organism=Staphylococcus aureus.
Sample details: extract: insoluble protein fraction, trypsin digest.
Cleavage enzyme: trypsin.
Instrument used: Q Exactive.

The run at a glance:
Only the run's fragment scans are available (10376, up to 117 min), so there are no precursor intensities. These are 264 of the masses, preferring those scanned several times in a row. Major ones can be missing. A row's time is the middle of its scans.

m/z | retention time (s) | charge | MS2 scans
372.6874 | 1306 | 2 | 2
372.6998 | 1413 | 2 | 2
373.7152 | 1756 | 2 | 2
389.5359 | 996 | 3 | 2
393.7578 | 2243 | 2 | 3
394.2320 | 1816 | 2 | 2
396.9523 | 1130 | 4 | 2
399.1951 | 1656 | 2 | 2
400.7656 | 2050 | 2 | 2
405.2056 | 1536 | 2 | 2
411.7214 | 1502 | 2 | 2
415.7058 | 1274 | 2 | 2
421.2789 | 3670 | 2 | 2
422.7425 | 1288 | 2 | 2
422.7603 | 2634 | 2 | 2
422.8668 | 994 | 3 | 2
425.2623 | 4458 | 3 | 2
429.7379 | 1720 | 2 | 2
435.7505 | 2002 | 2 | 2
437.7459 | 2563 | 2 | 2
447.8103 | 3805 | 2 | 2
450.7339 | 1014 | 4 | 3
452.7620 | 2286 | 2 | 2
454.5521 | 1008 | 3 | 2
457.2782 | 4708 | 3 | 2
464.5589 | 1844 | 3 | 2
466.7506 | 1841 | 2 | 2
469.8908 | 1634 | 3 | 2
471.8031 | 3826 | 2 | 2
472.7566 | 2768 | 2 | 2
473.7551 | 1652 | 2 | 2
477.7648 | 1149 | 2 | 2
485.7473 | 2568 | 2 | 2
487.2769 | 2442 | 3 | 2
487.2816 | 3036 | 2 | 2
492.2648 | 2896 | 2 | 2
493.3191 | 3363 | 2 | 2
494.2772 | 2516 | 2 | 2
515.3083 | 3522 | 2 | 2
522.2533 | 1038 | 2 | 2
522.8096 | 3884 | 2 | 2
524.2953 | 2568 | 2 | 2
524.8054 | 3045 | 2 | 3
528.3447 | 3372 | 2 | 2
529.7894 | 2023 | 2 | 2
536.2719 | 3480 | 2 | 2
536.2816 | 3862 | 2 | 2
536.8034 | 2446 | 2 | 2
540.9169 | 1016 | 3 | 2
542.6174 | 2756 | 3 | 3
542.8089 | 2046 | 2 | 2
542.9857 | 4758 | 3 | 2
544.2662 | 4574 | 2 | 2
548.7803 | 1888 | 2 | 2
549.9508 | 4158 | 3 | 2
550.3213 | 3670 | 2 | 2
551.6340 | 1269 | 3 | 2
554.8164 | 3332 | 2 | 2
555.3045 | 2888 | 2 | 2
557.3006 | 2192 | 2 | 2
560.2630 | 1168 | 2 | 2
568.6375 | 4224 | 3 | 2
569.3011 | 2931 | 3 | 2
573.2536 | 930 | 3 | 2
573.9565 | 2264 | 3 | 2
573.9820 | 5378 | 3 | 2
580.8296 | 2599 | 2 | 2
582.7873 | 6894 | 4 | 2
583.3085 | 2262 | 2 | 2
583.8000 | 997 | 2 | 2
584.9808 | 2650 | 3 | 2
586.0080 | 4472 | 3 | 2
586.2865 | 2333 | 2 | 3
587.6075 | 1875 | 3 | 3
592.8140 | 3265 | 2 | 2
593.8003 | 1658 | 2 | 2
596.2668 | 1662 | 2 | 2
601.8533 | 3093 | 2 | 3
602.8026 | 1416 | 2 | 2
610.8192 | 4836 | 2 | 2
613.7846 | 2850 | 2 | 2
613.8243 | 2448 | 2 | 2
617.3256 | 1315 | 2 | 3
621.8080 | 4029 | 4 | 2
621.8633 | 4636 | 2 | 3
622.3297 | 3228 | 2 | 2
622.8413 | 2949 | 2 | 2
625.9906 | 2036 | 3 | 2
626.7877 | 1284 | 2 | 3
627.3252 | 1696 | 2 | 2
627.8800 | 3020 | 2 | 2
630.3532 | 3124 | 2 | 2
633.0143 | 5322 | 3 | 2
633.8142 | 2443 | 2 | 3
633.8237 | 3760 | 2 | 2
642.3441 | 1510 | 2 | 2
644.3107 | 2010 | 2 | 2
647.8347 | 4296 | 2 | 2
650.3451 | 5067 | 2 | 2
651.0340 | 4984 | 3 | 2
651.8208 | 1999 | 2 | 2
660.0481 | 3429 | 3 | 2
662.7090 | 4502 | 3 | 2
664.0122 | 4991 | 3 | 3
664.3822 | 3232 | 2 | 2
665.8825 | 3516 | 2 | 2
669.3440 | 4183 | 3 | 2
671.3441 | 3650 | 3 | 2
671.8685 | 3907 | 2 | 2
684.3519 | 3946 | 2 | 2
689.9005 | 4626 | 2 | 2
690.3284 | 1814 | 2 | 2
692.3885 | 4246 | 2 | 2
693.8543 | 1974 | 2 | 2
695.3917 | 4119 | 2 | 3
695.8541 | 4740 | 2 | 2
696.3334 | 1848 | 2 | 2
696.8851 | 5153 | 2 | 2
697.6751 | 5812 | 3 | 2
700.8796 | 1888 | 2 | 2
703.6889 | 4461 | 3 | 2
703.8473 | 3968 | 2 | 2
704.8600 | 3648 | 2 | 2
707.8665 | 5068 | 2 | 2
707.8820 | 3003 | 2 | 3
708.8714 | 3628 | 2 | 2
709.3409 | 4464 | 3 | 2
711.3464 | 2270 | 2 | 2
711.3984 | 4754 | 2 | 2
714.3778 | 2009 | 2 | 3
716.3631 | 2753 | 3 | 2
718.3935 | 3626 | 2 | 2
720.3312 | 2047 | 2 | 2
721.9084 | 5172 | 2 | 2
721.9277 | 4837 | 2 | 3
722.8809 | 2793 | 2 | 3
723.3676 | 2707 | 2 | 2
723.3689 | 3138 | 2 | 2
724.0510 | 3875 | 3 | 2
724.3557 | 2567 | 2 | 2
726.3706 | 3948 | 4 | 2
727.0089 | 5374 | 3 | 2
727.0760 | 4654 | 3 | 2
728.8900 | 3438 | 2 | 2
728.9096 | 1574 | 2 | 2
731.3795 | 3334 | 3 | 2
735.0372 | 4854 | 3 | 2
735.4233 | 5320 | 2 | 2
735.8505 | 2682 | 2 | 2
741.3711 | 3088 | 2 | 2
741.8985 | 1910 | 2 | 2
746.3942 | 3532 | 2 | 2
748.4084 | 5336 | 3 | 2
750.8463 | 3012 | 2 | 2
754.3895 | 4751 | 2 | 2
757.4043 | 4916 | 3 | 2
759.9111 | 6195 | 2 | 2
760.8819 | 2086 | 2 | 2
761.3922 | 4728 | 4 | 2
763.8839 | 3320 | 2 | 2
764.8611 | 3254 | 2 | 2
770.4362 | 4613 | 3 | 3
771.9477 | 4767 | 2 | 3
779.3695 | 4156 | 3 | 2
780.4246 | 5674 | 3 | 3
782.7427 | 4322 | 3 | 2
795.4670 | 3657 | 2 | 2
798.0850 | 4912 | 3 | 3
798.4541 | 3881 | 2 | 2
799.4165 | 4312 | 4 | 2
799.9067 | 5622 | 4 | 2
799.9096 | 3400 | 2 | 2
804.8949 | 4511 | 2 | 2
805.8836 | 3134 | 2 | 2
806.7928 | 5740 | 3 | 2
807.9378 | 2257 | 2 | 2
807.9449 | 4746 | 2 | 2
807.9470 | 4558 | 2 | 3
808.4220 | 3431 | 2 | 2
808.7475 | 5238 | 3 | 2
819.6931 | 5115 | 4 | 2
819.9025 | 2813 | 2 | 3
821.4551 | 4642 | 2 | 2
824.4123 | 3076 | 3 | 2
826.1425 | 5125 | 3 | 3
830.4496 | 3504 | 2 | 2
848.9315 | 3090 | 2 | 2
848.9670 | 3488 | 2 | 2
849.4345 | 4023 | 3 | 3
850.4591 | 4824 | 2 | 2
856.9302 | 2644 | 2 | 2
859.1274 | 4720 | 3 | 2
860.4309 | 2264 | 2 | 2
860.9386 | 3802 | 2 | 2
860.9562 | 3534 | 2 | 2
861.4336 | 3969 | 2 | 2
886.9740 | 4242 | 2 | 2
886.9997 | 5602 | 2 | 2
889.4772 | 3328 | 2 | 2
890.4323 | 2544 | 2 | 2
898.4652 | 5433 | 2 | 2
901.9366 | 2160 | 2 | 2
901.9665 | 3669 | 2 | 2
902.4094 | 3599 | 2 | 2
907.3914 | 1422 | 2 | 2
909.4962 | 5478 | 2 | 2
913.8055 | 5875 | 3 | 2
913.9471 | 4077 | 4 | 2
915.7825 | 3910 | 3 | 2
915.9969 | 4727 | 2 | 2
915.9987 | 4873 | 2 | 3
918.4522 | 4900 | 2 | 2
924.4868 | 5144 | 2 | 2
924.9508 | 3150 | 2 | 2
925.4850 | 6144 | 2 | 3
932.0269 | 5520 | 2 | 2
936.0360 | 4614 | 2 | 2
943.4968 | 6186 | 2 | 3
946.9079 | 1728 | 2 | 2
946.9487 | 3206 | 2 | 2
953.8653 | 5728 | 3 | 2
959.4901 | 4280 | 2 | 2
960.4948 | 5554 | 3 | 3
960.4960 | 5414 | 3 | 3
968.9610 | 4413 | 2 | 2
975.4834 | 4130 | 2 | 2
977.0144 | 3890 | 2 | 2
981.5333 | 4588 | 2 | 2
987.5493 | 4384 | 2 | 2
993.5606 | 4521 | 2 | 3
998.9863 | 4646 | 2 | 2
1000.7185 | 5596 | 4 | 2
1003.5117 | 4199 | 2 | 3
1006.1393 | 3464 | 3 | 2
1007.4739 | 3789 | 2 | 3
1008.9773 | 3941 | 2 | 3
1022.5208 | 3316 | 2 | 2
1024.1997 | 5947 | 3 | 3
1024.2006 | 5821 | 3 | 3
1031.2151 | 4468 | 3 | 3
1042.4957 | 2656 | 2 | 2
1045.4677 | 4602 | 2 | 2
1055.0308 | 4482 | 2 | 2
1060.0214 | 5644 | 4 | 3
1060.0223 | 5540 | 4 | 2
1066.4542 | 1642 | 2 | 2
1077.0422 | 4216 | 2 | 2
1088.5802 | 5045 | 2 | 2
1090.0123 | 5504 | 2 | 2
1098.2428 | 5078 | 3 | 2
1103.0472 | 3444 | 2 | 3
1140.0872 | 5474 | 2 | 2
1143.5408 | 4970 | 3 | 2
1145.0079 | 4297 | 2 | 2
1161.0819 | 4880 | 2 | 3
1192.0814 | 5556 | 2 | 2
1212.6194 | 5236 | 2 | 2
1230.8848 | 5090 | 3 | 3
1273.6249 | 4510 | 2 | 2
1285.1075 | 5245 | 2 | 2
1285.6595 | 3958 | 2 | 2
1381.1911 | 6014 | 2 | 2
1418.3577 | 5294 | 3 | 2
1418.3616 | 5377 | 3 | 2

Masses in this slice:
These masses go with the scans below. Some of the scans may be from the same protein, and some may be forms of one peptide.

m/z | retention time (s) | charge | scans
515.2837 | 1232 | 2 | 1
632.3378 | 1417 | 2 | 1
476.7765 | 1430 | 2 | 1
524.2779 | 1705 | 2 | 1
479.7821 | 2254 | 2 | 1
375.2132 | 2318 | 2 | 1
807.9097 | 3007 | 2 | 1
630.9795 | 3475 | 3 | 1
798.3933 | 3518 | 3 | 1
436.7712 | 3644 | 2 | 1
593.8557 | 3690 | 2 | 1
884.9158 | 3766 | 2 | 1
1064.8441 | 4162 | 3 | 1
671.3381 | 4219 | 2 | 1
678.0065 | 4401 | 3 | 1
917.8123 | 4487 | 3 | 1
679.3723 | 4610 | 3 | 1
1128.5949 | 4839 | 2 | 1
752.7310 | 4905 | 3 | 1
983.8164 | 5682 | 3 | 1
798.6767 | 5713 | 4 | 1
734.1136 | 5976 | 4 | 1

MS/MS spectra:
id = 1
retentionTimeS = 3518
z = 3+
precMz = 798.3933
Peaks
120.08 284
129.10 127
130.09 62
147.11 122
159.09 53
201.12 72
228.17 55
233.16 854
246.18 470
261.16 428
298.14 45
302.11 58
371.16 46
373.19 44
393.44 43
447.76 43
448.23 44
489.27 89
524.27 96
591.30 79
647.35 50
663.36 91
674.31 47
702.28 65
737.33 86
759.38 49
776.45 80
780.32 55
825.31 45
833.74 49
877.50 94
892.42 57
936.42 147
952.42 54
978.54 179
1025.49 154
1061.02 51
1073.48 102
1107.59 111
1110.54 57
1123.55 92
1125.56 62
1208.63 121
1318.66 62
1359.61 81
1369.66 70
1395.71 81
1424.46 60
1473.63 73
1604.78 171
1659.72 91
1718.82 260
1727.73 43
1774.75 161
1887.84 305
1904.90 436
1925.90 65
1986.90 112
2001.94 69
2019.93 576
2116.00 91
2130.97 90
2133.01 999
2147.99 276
Identified fragments: 120.08 (immonium F), 129.10 (y1-H2O), 130.09 (y1-NH3), 147.11 (y1), 159.09 (immonium W), 228.17 (y2-H2O), 233.16 (a2), 246.18 (y2), 261.16 (b2), 302.11 (DW internal), 373.19 (PQF internal), 489.27 (b4), 524.27 (y4), 591.30 (y9^2+), 759.38 (y12^2+), 780.32 (PQFEYD internal), 1025.49 (y8), 1123.55 (y18^2+), 1318.66 (y10), 1604.78 (y13), 1718.82 (y14), 1904.90 (y15), 2019.93 (y16), 2116.00 (y17-NH3), 2130.97 (b17-NH3), 2133.01 (y17), 2147.99 (b17)
Interpretation: FILDWNSQAHRPQFEYDVK, probability 0.99
From: Cardiolipin synthase (cls1, A0A9P2YVM3)

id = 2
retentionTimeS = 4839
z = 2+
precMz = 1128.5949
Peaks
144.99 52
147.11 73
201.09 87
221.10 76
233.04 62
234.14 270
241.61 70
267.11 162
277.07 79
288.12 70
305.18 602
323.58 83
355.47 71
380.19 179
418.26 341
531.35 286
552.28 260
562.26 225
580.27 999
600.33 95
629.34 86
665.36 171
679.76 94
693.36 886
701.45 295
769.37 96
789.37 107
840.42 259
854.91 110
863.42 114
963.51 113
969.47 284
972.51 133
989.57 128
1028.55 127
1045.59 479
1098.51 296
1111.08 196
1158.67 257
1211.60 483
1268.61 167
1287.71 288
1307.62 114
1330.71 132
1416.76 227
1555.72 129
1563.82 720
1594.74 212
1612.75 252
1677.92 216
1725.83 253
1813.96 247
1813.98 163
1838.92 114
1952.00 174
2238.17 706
Identified fragments: 147.11 (y1), 201.09 (b2), 234.14 (y2), 267.11 (EH internal), 288.12 (GTE internal), 305.18 (y3), 380.19 (IEH internal), 418.26 (y4), 531.35 (y5), 552.28 (a5), 562.26 (b5-H2O), 580.27 (b5), 665.36 (a6), 693.36 (b6), 701.45 (y7), 840.42 (b7), 863.42 (b16^2+), 969.47 (b8), 1028.55 (y19^2+), 1045.59 (y11), 1098.51 (b9), 1158.67 (y12), 1211.60 (b10), 1268.61 (b11), 1287.71 (y13), 1307.62 (b12-H2O), 1416.76 (y14), 1555.72 (b14), 1563.82 (y15), 1594.74 (b15-H2O), 1612.75 (b15), 1725.83 (b16), 1813.96 (y17), 1838.92 (b17), 1952.00 (b18)
Interpretation: EAIEHIFEELGGTEGLLIASK, probability 0.99
From: Global transcriptional regulator CodY (codY, P63843)

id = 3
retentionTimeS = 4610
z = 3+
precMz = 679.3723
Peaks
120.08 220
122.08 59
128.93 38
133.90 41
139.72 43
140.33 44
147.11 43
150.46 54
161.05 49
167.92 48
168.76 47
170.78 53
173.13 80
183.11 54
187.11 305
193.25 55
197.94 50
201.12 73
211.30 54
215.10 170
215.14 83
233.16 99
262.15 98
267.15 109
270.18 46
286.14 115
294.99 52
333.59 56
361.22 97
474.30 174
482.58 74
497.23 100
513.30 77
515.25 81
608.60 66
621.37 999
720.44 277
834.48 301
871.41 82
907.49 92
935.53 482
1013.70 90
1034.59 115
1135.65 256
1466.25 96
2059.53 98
Identified fragments: 120.08 (immonium F), 173.13 (IS-CO internal), 183.11 (IS-H2O internal), 187.11 (a2), 201.12 (IS internal), 215.10 (b2), 215.14 (TI internal), 262.15 (y2), 286.14 (b3), 361.22 (y3), 474.30 (y4), 497.23 (b5-H2O), 515.25 (b5), 621.37 (y5), 720.44 (y6), 834.48 (y7), 935.53 (y8), 1034.59 (y9), 1135.65 (y10)
Interpretation: DVAQTISSVTVTNVFIVSR, probability 0.99
From: Global transcriptional regulator CodY (codY, P63843)

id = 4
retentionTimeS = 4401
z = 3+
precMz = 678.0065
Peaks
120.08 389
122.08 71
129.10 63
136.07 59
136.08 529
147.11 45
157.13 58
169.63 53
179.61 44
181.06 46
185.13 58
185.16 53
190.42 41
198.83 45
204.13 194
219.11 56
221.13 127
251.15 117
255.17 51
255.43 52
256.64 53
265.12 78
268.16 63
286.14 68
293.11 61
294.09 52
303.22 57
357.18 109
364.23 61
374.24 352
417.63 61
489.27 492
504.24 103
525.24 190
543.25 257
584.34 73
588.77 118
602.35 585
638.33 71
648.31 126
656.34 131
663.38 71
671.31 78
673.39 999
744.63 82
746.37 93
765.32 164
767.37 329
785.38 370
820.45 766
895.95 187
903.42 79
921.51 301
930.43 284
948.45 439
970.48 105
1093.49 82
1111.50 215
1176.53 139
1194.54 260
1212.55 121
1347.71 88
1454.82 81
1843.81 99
Identified fragments: 120.08 (immonium F), 129.10 (y1-H2O), 136.08 (immonium Y), 147.11 (y1), 157.13 (AL-CO internal), 185.13 (AL internal), 204.13 (y2), 219.11 (FA internal), 251.15 (IH internal), 265.12 (a2), 286.14 (LDG internal), 293.11 (b2), 357.18 (ALDG internal), 364.23 (IHL internal), 374.24 (y4), 489.27 (y5), 525.24 (b4-H2O), 543.25 (b4), 584.34 (y6-H2O), 602.35 (y6), 638.33 (b5-H2O), 656.34 (b5), 671.31 (b10-H2O^2+), 673.39 (y7), 767.37 (b6-H2O), 785.38 (b6), 820.45 (y8), 921.51 (y9), 930.43 (b7-H2O), 948.45 (b7), 1093.49 (b8-H2O), 1111.50 (b8), 1194.54 (b9-H2O), 1212.55 (b9)
Interpretation: EYIHLEYYTFALDGLGK, probability 0.99
From: Cardiolipin synthase (cls1, A0A9P2YVM3)

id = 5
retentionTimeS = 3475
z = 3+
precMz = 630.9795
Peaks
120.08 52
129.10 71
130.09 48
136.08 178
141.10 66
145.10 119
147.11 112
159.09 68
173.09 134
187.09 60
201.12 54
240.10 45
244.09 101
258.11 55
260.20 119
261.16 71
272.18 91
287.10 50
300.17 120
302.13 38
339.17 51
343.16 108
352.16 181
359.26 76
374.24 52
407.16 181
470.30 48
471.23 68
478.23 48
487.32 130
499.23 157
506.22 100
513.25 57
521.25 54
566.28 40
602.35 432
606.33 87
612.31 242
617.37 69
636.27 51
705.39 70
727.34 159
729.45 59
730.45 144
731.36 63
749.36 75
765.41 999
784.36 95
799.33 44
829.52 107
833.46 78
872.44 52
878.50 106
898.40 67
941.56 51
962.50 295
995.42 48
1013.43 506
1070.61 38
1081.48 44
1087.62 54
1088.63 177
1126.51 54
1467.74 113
Identified fragments: 120.08 (immonium F), 129.10 (y1-H2O), 130.09 (y1-NH3), 136.08 (immonium Y), 147.11 (y1), 244.09 (DQ internal), 260.20 (y2), 287.10 (DGN internal), 343.16 (NDL internal), 352.16 (b3), 359.26 (y3), 407.16 (YDQ internal), 470.30 (y4-NH3), 471.23 (a4), 487.32 (y4), 499.23 (b4), 506.22 (NDLY internal), 513.25 (DHFI internal), 602.35 (y5), 612.31 (b5), 727.34 (b6), 765.41 (y6), 784.36 (b7), 878.50 (y7), 898.40 (b8), 995.42 (b9-H2O), 1013.43 (b9), 1126.51 (b10)
Interpretation: VDHFIDGNDLYDQVLK, probability 0.99
From: Cardiolipin synthase (cls1, A0A9P2YVM3)

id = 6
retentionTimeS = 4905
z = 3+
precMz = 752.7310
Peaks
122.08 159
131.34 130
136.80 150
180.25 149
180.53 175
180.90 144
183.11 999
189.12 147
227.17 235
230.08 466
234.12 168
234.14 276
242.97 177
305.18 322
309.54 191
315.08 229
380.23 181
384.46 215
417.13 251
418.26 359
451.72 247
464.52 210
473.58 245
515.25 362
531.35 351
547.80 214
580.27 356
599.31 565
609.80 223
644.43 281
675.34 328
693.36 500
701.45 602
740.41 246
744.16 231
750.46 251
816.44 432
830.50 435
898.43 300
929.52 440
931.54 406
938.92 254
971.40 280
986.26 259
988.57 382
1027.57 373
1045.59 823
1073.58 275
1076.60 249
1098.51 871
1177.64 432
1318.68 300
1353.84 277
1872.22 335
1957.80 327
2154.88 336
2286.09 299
The same neutral mass as scan 2, in a different charge state. The peaks in common include scan 2's b6, b9, y2, y3, y4, y5, y7 and y11.
Identified fragments: 234.14 (y2), 305.18 (y3), 418.26 (y4), 531.35 (y5), 580.27 (b5), 644.43 (y6), 675.34 (b6-H2O), 693.36 (b6), 701.45 (y7), 830.50 (y8), 931.54 (y9), 988.57 (y10), 1027.57 (y11-H2O), 1045.59 (y11), 1098.51 (b9)
Interpretation: EAIEHIFEELGGTEGLLIASK, probability 0.99
From: Global transcriptional regulator CodY (codY, P63843)

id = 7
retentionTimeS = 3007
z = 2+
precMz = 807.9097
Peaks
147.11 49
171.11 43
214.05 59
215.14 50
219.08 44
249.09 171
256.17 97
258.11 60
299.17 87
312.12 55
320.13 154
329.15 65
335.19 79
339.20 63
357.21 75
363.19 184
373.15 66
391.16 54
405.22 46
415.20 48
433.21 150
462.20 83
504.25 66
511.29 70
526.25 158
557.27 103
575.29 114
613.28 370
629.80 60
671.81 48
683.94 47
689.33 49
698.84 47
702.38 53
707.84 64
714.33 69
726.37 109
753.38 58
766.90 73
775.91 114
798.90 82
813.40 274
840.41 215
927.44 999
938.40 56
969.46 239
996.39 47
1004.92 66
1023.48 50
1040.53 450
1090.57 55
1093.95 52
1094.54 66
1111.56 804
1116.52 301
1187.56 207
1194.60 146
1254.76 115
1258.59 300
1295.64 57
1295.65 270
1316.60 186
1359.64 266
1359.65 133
Identified fragments: 147.11 (y1), 215.14 (IT internal), 219.08 (M[Oxidation]A internal), 249.09 (TM[Oxidation] internal), 256.17 (b3), 299.17 (AIN internal), 320.13 (TM[Oxidation]A internal), 339.20 (b4-H2O), 357.21 (b4), 363.19 (y3), 433.21 (AITM[Oxidation] internal), 504.25 (b5), 511.29 (b6-CH4SO), 526.25 (y4), 557.27 (b6-H2O), 575.29 (b6), 613.28 (y5), 629.80 (y11^2+), 671.81 (y12-NH3^2+), 726.37 (y6), 775.91 (prec-CH4SO^2+), 798.90 (prec-H2O^2+), 813.40 (y7), 927.44 (y8), 1040.53 (y9), 1094.54 (y10-NH3), 1111.56 (y10), 1194.60 (y11-CH4SO), 1258.59 (y11), 1295.65 (y12-CH4SO), 1359.65 (y12)
Interpretation: AAITM[Oxidation]AINSLSYSEK, probability 0.99
From: Global transcriptional regulator CodY (codY, P63843)

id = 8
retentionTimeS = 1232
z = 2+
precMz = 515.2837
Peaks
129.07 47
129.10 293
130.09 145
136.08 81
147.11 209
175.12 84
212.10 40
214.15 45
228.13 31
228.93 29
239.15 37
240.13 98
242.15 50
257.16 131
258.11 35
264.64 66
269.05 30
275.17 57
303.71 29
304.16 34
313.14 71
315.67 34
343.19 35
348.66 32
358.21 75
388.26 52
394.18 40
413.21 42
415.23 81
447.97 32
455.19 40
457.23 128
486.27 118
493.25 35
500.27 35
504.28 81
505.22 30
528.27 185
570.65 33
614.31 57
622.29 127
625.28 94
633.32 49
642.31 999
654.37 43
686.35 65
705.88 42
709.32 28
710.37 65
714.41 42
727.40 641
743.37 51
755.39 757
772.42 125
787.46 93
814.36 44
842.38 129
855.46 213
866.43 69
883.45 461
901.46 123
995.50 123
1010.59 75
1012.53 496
Identified fragments: 129.10 (y1-H2O), 130.09 (y1-NH3), 147.11 (y1), 214.15 (LQ-CO internal), 228.13 (NL internal), 242.15 (LQ internal), 257.16 (y2-H2O), 264.64 (b4^2+), 275.17 (y2), 313.14 (b5-NH3^2+), 343.19 (b2), 388.26 (y3), 413.21 (NANL internal), 457.23 (b3), 500.27 (a4), 528.27 (b4), 614.31 (a5), 625.28 (b5-NH3), 642.31 (b5), 727.40 (a6), 755.39 (b6), 855.46 (a7), 866.43 (b7-NH3), 883.45 (b7)
Interpretation: RWNANLQK, probability 0.99
From: Large ribosomal subunit protein bL28 (rpmB, P66152)

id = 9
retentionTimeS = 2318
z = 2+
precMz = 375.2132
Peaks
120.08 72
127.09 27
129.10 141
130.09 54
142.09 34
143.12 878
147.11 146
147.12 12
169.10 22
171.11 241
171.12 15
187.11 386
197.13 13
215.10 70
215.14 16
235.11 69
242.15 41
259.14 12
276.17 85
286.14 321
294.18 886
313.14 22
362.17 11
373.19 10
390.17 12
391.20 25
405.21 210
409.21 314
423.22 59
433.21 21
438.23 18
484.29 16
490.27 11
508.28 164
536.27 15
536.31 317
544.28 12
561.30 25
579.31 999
Identified fragments: 120.08 (immonium F), 129.10 (y1-H2O), 130.09 (y1-NH3), 143.12 (a2), 147.11 (y1), 171.11 (b2), 187.11 (VD-CO internal), 215.10 (VD internal), 242.15 (b3), 276.17 (y2-H2O), 286.14 (AVD internal), 294.18 (y2), 362.17 (VDF internal), 391.20 (y3-H2O), 409.21 (y3), 433.21 (AVDF internal), 438.23 (b5-H2O), 490.27 (y4-H2O), 508.28 (y4), 561.30 (y5-H2O), 579.31 (y5)
Interpretation: GIAVDFK, probability 0.99
From: Global transcriptional regulator CodY (codY, P63843)

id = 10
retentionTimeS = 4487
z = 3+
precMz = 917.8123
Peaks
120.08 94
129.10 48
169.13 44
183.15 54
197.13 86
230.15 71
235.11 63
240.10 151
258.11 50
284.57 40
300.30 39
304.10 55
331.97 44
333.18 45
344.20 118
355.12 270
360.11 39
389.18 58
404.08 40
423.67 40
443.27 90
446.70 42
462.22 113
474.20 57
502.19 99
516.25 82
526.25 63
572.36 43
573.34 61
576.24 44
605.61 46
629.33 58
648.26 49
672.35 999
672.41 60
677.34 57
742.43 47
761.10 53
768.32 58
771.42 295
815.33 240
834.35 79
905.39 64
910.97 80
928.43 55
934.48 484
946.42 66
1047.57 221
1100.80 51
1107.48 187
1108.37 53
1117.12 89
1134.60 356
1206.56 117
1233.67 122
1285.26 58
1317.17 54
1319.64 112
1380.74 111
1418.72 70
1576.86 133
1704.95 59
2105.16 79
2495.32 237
Identified fragments: 120.08 (immonium F), 129.10 (y1-H2O), 169.13 (PV-CO internal), 197.13 (PV internal), 230.15 (TK internal), 240.10 (b2-H2O), 258.11 (b2), 333.18 (y3), 344.20 (PVF internal), 355.12 (b3-H2O), 443.27 (PVFV internal), 462.22 (y4), 502.19 (b4-H2O), 526.25 (PIEGE internal), 648.26 (b5), 672.35 (y6), 677.34 (b12-H2O^2+), 771.42 (y7), 815.33 (b7-H2O), 934.48 (y8), 946.42 (b8), 1047.57 (y9), 1134.60 (y10), 1233.67 (y11), 1380.74 (y12), 1576.86 (y14), 1704.95 (y15)
Interpretation: EQDFQNAITKPVFVSLYVPIEGEK, probability 0.99
From: Ribosome maturation factor RimP (rimP, A0A380E0L2)

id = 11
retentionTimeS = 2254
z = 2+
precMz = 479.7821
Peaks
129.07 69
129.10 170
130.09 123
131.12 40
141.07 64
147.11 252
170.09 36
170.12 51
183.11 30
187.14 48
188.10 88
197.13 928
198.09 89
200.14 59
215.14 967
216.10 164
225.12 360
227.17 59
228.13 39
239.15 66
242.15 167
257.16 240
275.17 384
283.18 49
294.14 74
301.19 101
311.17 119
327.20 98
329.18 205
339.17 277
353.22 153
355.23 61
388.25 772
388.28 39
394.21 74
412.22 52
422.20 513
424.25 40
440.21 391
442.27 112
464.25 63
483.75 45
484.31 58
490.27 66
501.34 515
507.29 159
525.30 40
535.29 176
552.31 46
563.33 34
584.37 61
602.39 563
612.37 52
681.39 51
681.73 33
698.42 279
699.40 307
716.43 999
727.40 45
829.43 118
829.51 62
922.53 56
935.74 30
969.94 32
Identified fragments: 129.10 (y1-H2O), 130.09 (y1-NH3), 147.11 (y1), 188.10 (NT-CO internal), 198.09 (NT-H2O internal), 200.14 (LN-CO internal), 215.14 (a2), 216.10 (NT internal), 225.12 (b2-H2O), 227.17 (LL internal), 228.13 (LN internal), 242.15 (LQ internal), 257.16 (y2-H2O), 275.17 (y2), 329.18 (a3), 339.17 (b3-H2O), 355.23 (LLQ internal), 388.25 (y3), 440.21 (b4-H2O), 442.27 (LNTL internal), 484.31 (y4-NH3), 501.34 (y4), 584.37 (y5-H2O), 602.39 (y5), 698.42 (y6-H2O), 699.40 (y6-NH3), 716.43 (y6), 829.51 (y7)
Interpretation: ELNTLLQK, probability 0.99
From: Global transcriptional regulator CodY (codY, P63843)

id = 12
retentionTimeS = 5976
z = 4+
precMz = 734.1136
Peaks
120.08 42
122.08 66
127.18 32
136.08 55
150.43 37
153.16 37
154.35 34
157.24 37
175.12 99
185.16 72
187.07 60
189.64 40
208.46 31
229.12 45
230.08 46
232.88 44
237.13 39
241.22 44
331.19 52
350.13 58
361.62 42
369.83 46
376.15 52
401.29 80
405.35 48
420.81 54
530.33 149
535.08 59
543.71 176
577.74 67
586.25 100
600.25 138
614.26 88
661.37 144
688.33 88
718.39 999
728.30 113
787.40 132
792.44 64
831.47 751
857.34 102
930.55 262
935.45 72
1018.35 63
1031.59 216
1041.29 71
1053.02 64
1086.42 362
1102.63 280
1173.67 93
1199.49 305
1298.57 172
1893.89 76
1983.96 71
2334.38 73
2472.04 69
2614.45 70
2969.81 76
Identified fragments: 120.08 (immonium F), 136.08 (immonium Y), 175.12 (y1), 187.07 (GE internal), 229.12 (DL internal), 230.08 (ND internal), 237.13 (b2), 331.19 (y5^2+), 350.13 (GEY internal), 401.29 (y3), 530.33 (y4), 543.71 (b9^2+), 600.25 (b10^2+), 614.26 (b5), 661.37 (y5), 718.39 (y6), 728.30 (b6), 831.47 (y7), 857.34 (b7), 930.55 (y8), 1031.59 (y9), 1086.42 (b9), 1102.63 (y10), 1173.67 (y11), 1199.49 (b10), 1298.57 (b11)
Interpretation: VHDDFNENDLVLGEYAATVIGMEILR, probability 0.99
From: Global transcriptional regulator CodY (codY, P63843)

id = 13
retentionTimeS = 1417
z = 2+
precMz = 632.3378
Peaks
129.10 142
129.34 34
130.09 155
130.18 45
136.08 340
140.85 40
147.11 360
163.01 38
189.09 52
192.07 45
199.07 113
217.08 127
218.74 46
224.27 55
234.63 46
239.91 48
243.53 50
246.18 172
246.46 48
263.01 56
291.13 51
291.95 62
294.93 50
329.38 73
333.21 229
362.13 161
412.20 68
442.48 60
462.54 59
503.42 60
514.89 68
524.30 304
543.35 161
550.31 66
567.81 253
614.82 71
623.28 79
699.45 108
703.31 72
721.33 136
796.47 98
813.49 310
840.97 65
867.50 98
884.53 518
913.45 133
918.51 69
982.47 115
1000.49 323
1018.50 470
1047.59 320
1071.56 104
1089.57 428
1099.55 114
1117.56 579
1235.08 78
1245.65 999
Identified fragments: 129.10 (y1-H2O), 130.09 (y1-NH3), 136.08 (immonium Y), 147.11 (y1), 189.09 (a2), 199.07 (b2-H2O), 217.08 (b2), 246.18 (y2), 333.21 (y3), 362.13 (b3-H2O), 524.30 (y9^2+), 543.35 (y5), 567.81 (y10^2+), 699.45 (y6), 703.31 (b6-H2O), 721.33 (b6), 796.47 (y7-NH3), 813.49 (y7), 867.50 (y8-NH3), 884.53 (y8), 913.45 (b8-H2O), 1000.49 (b9-H2O), 1018.50 (b9), 1047.59 (y9), 1089.57 (a10), 1099.55 (b10-H2O), 1117.56 (b10)
Interpretation: ESYANRPLSVK, probability 0.99
From: Cardiolipin synthase (cls1, A0A9P2YVM3)

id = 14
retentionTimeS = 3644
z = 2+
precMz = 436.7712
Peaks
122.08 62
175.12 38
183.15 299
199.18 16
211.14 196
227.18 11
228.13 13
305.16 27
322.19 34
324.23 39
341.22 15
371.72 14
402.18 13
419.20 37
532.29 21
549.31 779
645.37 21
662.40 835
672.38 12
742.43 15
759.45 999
Identified fragments: 175.12 (y1), 183.15 (a2), 199.18 (LL-CO internal), 211.14 (b2), 227.18 (LL internal), 228.13 (LN internal), 305.16 (y2-NH3), 322.19 (y2), 324.23 (b3), 341.22 (LLN internal), 371.72 (y6-NH3^2+), 419.20 (y3-NH3), 532.29 (y4-NH3), 549.31 (y4), 645.37 (y5-NH3), 662.40 (y5), 742.43 (y6-NH3), 759.45 (y6)
Interpretation: LPLLNFR, probability 0.99
From: Cardiolipin synthase (cls1, A0A9P2YVM3)

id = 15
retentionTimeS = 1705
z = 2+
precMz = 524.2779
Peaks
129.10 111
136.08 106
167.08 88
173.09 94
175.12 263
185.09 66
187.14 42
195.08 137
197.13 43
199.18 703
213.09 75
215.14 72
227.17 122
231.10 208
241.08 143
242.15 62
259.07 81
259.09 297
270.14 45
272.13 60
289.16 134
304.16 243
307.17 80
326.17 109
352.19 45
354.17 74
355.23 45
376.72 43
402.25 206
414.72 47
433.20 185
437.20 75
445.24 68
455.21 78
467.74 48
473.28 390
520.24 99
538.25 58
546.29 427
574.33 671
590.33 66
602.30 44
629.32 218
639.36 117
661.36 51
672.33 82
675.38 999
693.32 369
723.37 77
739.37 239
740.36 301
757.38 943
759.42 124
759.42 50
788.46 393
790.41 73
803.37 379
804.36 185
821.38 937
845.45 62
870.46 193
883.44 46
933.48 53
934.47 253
Identified fragments: 175.12 (y1), 199.18 (a2), 227.17 (b2), 304.16 (y2), 355.23 (b3), 433.20 (y3), 467.74 (y7^2+), 546.29 (y4), 629.32 (y5-CH4SO), 693.32 (y5), 757.38 (y6-CH4SO), 803.37 (y6-H2O), 804.36 (y6-NH3), 821.38 (y6), 870.46 (y7-CH4SO), 934.47 (y7)
Interpretation: IIQM[Oxidation]LEER, probability 0.99
From: Global transcriptional regulator CodY (codY, P63843)

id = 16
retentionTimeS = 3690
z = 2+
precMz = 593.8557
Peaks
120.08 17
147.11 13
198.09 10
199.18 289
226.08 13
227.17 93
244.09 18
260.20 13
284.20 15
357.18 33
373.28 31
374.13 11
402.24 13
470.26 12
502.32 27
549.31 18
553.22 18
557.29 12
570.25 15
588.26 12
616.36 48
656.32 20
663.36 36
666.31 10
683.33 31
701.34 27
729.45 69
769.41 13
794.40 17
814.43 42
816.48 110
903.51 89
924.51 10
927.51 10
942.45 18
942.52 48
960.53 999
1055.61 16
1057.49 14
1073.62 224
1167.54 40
Identified fragments: 147.11 (y1), 199.18 (a2), 226.08 (NE-H2O internal), 227.17 (b2), 244.09 (NE internal), 260.20 (y2), 284.20 (b3), 357.18 (LNE internal), 373.28 (y3), 470.26 (LNEL internal), 502.32 (y4), 616.36 (y5), 729.45 (y6), 814.43 (b8), 816.48 (y7), 903.51 (y8), 927.51 (b9), 942.52 (y9-H2O), 960.53 (y9), 1055.61 (y10-H2O), 1073.62 (y10)
Interpretation: ILGSSLNELLK, probability 0.99
From: Global transcriptional regulator CodY (codY, P63843)

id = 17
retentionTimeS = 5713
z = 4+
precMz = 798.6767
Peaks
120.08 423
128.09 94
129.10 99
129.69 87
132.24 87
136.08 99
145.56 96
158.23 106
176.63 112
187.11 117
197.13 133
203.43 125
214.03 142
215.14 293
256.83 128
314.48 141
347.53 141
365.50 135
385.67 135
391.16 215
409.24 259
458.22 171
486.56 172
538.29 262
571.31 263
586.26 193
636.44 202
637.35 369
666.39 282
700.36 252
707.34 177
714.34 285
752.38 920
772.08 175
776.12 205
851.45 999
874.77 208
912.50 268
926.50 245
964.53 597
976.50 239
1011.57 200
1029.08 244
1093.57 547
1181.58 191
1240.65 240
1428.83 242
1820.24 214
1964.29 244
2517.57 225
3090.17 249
Identified fragments: 120.08 (immonium F), 129.10 (y1-H2O), 136.08 (immonium Y), 197.13 (b2-H2O), 215.14 (b2), 391.16 (NFE internal), 409.24 (y3), 458.22 (TEQV internal), 538.29 (y4), 571.31 (b5), 586.26 (PIMED internal), 637.35 (y5), 666.39 (b12-H2O^2+), 700.36 (b6), 752.38 (y6), 851.45 (y7), 912.50 (b8), 964.53 (y8), 1011.57 (b9), 1093.57 (y9), 1240.65 (y10)
Interpretation: ITEQVEVIVKPIMEDLNFELVDVEYVK, probability 0.99
From: Ribosome maturation factor RimP (rimP, A0A380E0L2)

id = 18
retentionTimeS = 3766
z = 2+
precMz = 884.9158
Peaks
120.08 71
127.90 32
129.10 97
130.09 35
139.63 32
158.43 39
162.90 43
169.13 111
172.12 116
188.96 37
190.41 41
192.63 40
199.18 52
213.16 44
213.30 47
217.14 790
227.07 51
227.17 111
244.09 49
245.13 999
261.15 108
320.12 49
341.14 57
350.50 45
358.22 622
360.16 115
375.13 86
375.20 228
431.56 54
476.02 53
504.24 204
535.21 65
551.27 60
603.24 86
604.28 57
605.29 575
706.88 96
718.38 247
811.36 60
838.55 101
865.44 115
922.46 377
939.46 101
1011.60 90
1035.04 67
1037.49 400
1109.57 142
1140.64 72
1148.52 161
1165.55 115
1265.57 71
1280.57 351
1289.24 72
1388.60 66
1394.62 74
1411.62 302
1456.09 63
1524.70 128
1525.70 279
Identified fragments: 120.08 (immonium F), 129.10 (y1-H2O), 130.09 (y1-NH3), 199.18 (LL-CO internal), 217.14 (a2), 227.17 (LL internal), 244.09 (DQ internal), 245.13 (b2), 261.15 (y2), 320.12 (DGF internal), 358.22 (b3), 360.16 (LMD internal), 375.13 (MDQ internal), 375.20 (y3), 504.24 (y4), 604.28 (b5), 605.29 (y5), 718.38 (y6), 865.44 (y7), 922.46 (y8), 1037.49 (y9), 1148.52 (y10-NH3), 1165.55 (y10), 1280.57 (y11), 1394.62 (b12), 1411.62 (y12), 1524.70 (y13)
Interpretation: MLLMDQDGFLTENNK, probability 0.99
From: Cardiolipin synthase (cls1, A0A9P2YVM3)

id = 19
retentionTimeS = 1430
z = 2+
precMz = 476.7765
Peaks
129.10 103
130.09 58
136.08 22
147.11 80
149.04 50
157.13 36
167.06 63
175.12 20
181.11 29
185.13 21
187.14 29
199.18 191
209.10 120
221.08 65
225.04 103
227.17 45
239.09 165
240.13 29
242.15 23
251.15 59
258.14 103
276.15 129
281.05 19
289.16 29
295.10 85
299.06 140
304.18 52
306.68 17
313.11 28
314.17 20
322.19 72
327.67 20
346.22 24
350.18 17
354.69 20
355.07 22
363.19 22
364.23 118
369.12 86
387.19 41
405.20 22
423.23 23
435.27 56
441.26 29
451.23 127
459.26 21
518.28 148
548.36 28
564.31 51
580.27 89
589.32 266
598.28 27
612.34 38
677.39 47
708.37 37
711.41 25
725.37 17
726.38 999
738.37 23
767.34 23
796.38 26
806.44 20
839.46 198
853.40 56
Identified fragments: 129.10 (y1-H2O), 130.09 (y1-NH3), 147.11 (y1), 157.13 (AL-CO internal), 181.11 (HA-CO internal), 185.13 (AL internal), 199.18 (a2), 209.10 (HA internal), 227.17 (b2), 251.15 (LH internal), 258.14 (y2-H2O), 276.15 (y2), 314.17 (ALE internal), 322.19 (LHA internal), 346.22 (b3-H2O), 354.69 (y6-H2O^2+), 364.23 (b3), 387.19 (y3-H2O), 405.20 (y3), 435.27 (b4), 451.23 (HALE internal), 518.28 (y4), 548.36 (b5), 589.32 (y5), 677.39 (b6), 708.37 (y6-H2O), 726.38 (y6), 806.44 (b7), 839.46 (y7)
Interpretation: ILHALEEK, probability 0.99
From: Cardiolipin synthase (cls1, A0A9P2YVM3)

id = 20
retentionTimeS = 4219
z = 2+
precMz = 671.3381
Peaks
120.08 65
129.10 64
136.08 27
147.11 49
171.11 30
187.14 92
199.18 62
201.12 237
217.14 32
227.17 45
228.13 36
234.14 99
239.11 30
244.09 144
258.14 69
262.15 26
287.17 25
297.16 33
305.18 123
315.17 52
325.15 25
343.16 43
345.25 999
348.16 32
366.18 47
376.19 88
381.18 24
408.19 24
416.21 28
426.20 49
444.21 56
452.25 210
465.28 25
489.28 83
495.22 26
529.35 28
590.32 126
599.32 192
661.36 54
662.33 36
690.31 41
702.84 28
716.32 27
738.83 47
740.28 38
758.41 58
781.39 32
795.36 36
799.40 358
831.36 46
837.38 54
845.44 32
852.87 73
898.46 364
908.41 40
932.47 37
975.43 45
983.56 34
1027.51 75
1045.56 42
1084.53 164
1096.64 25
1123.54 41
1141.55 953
Identified fragments: 120.08 (immonium F), 129.10 (y1-H2O), 147.11 (y1), 171.11 (LG internal), 201.12 (b2), 228.13 (LGG internal), 234.14 (y2), 244.09 (GGE internal), 258.14 (b3), 287.17 (y3-H2O), 297.16 (b4-H2O), 305.18 (y3), 315.17 (b4), 343.16 (GGEV internal), 348.16 (EAF internal), 366.18 (AFF internal), 416.21 (a5), 426.20 (b5-H2O), 444.21 (b5), 452.25 (y4), 495.22 (EAFF internal), 599.32 (y5), 662.33 (prec-H2O^2+), 781.39 (y7-H2O), 799.40 (y7), 898.46 (y8), 1027.51 (y9), 1084.53 (y10), 1123.54 (y11-H2O), 1141.55 (y11)
Interpretation: SLGGEVEAFFASK, probability 0.99
From: Cardiolipin synthase (cls1, A0A9P2YVM3)

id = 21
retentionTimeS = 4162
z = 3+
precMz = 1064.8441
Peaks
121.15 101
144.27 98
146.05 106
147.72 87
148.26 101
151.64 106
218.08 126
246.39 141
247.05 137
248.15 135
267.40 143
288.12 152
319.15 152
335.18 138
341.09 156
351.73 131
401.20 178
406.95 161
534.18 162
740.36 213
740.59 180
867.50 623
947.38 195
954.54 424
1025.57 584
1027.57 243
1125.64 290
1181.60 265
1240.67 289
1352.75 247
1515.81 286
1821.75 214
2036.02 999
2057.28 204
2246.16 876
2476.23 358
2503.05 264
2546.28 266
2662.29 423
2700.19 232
Identified fragments: 288.12 (SEA internal), 401.20 (b4), 867.50 (y8), 947.38 (b9), 954.54 (y9), 1025.57 (y10), 1352.75 (y13), 1515.81 (y14), 2036.02 (y18), 2246.16 (y20)
Interpretation: ISEAMDANDPIPEMYYLDVASPGAERPIK, probability 0.90
From: Ribosome maturation factor RimP (rimP, A0A380E0L2)

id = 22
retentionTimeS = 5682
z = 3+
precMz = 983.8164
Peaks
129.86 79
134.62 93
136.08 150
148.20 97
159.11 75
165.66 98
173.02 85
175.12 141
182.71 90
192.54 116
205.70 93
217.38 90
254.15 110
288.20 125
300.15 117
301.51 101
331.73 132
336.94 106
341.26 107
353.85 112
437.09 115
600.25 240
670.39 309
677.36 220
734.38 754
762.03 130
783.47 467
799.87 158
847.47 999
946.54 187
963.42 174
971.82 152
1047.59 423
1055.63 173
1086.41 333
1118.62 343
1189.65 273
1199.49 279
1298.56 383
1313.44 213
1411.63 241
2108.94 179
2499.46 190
Compared with scan 12, this peptide measures about 16.00 Da heavier. The peaks in common include that scan's b9, b10, b10^2+, b11 and y1. Moved by the same mass: that scan's y5 to 677.36, y6 to 734.38, y7 to 847.47, y8 to 946.54, y9 to 1047.59.
Identified fragments: 136.08 (immonium Y), 175.12 (y1), 288.20 (y2), 300.15 (LGE internal), 600.25 (b10^2+), 670.39 (y6-CH4SO), 677.36 (y5), 734.38 (y6), 783.47 (y7-CH4SO), 847.47 (y7), 946.54 (y8), 1047.59 (y9), 1086.41 (b9), 1118.62 (y10), 1189.65 (y11), 1199.49 (b10), 1298.56 (b11), 1411.63 (b12)
Interpretation: VHDDFNENDLVLGEYAATVIGM[Oxidation]EILR, probability 0.99
From: Global transcriptional regulator CodY (codY, P63843)

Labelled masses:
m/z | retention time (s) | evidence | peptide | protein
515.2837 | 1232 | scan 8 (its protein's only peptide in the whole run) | RWNANLQK | rpmB (rests on one peptide)
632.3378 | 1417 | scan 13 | ESYANRPLSVK | cls1
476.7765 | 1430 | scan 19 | ILHALEEK | cls1
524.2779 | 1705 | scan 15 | IIQM[Oxidation]LEER | codY
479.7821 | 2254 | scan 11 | ELNTLLQK | codY
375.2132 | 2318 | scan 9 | GIAVDFK | codY
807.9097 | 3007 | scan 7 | AAITM[Oxidation]AINSLSYSEK | codY
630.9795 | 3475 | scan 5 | VDHFIDGNDLYDQVLK | cls1
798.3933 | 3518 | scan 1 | FILDWNSQAHRPQFEYDVK | cls1
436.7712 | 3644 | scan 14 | LPLLNFR | cls1
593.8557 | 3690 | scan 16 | ILGSSLNELLK | codY
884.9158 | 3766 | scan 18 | MLLMDQDGFLTENNK | cls1
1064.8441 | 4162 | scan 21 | ISEAMDANDPIPEMYYLDVASPGAERPIK | rimP
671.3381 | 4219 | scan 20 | SLGGEVEAFFASK | cls1
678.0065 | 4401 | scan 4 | EYIHLEYYTFALDGLGK | cls1
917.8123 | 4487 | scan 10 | EQDFQNAITKPVFVSLYVPIEGEK | rimP
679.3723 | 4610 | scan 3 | DVAQTISSVTVTNVFIVSR | codY
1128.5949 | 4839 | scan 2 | EAIEHIFEELGGTEGLLIASK | codY
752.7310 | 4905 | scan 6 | EAIEHIFEELGGTEGLLIASK | codY
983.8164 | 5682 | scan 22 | VHDDFNENDLVLGEYAATVIGM[Oxidation]EILR | codY
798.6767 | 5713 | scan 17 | ITEQVEVIVKPIMEDLNFELVDVEYVK | rimP
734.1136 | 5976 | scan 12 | VHDDFNENDLVLGEYAATVIGMEILR | codY

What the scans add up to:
- Scans 1, 4, 5, 13, 14, 18, 19 and 20: 8 peptides of Cardiolipin synthase (cls1, A0A9P2YVM3). These scans cover residues 129-159, 166-182, 184-191, 220-239, 295-313 and 482-492 of its 505 residues.
- Scans 2, 3, 6, 7, 9, 11, 12, 15, 16 and 22: 8 peptides of Global transcriptional regulator CodY (codY, P63843). These scans cover residues 9-16, 19-44, 48-58, 62-69, 131-156 and 170-205 of its 257 residues.
- Scans 10, 17 and 21: 3 peptides of Ribosome maturation factor RimP (rimP, A0A380E0L2). These scans cover residues 4-30, 59-87 and 89-112 of its 155 residues.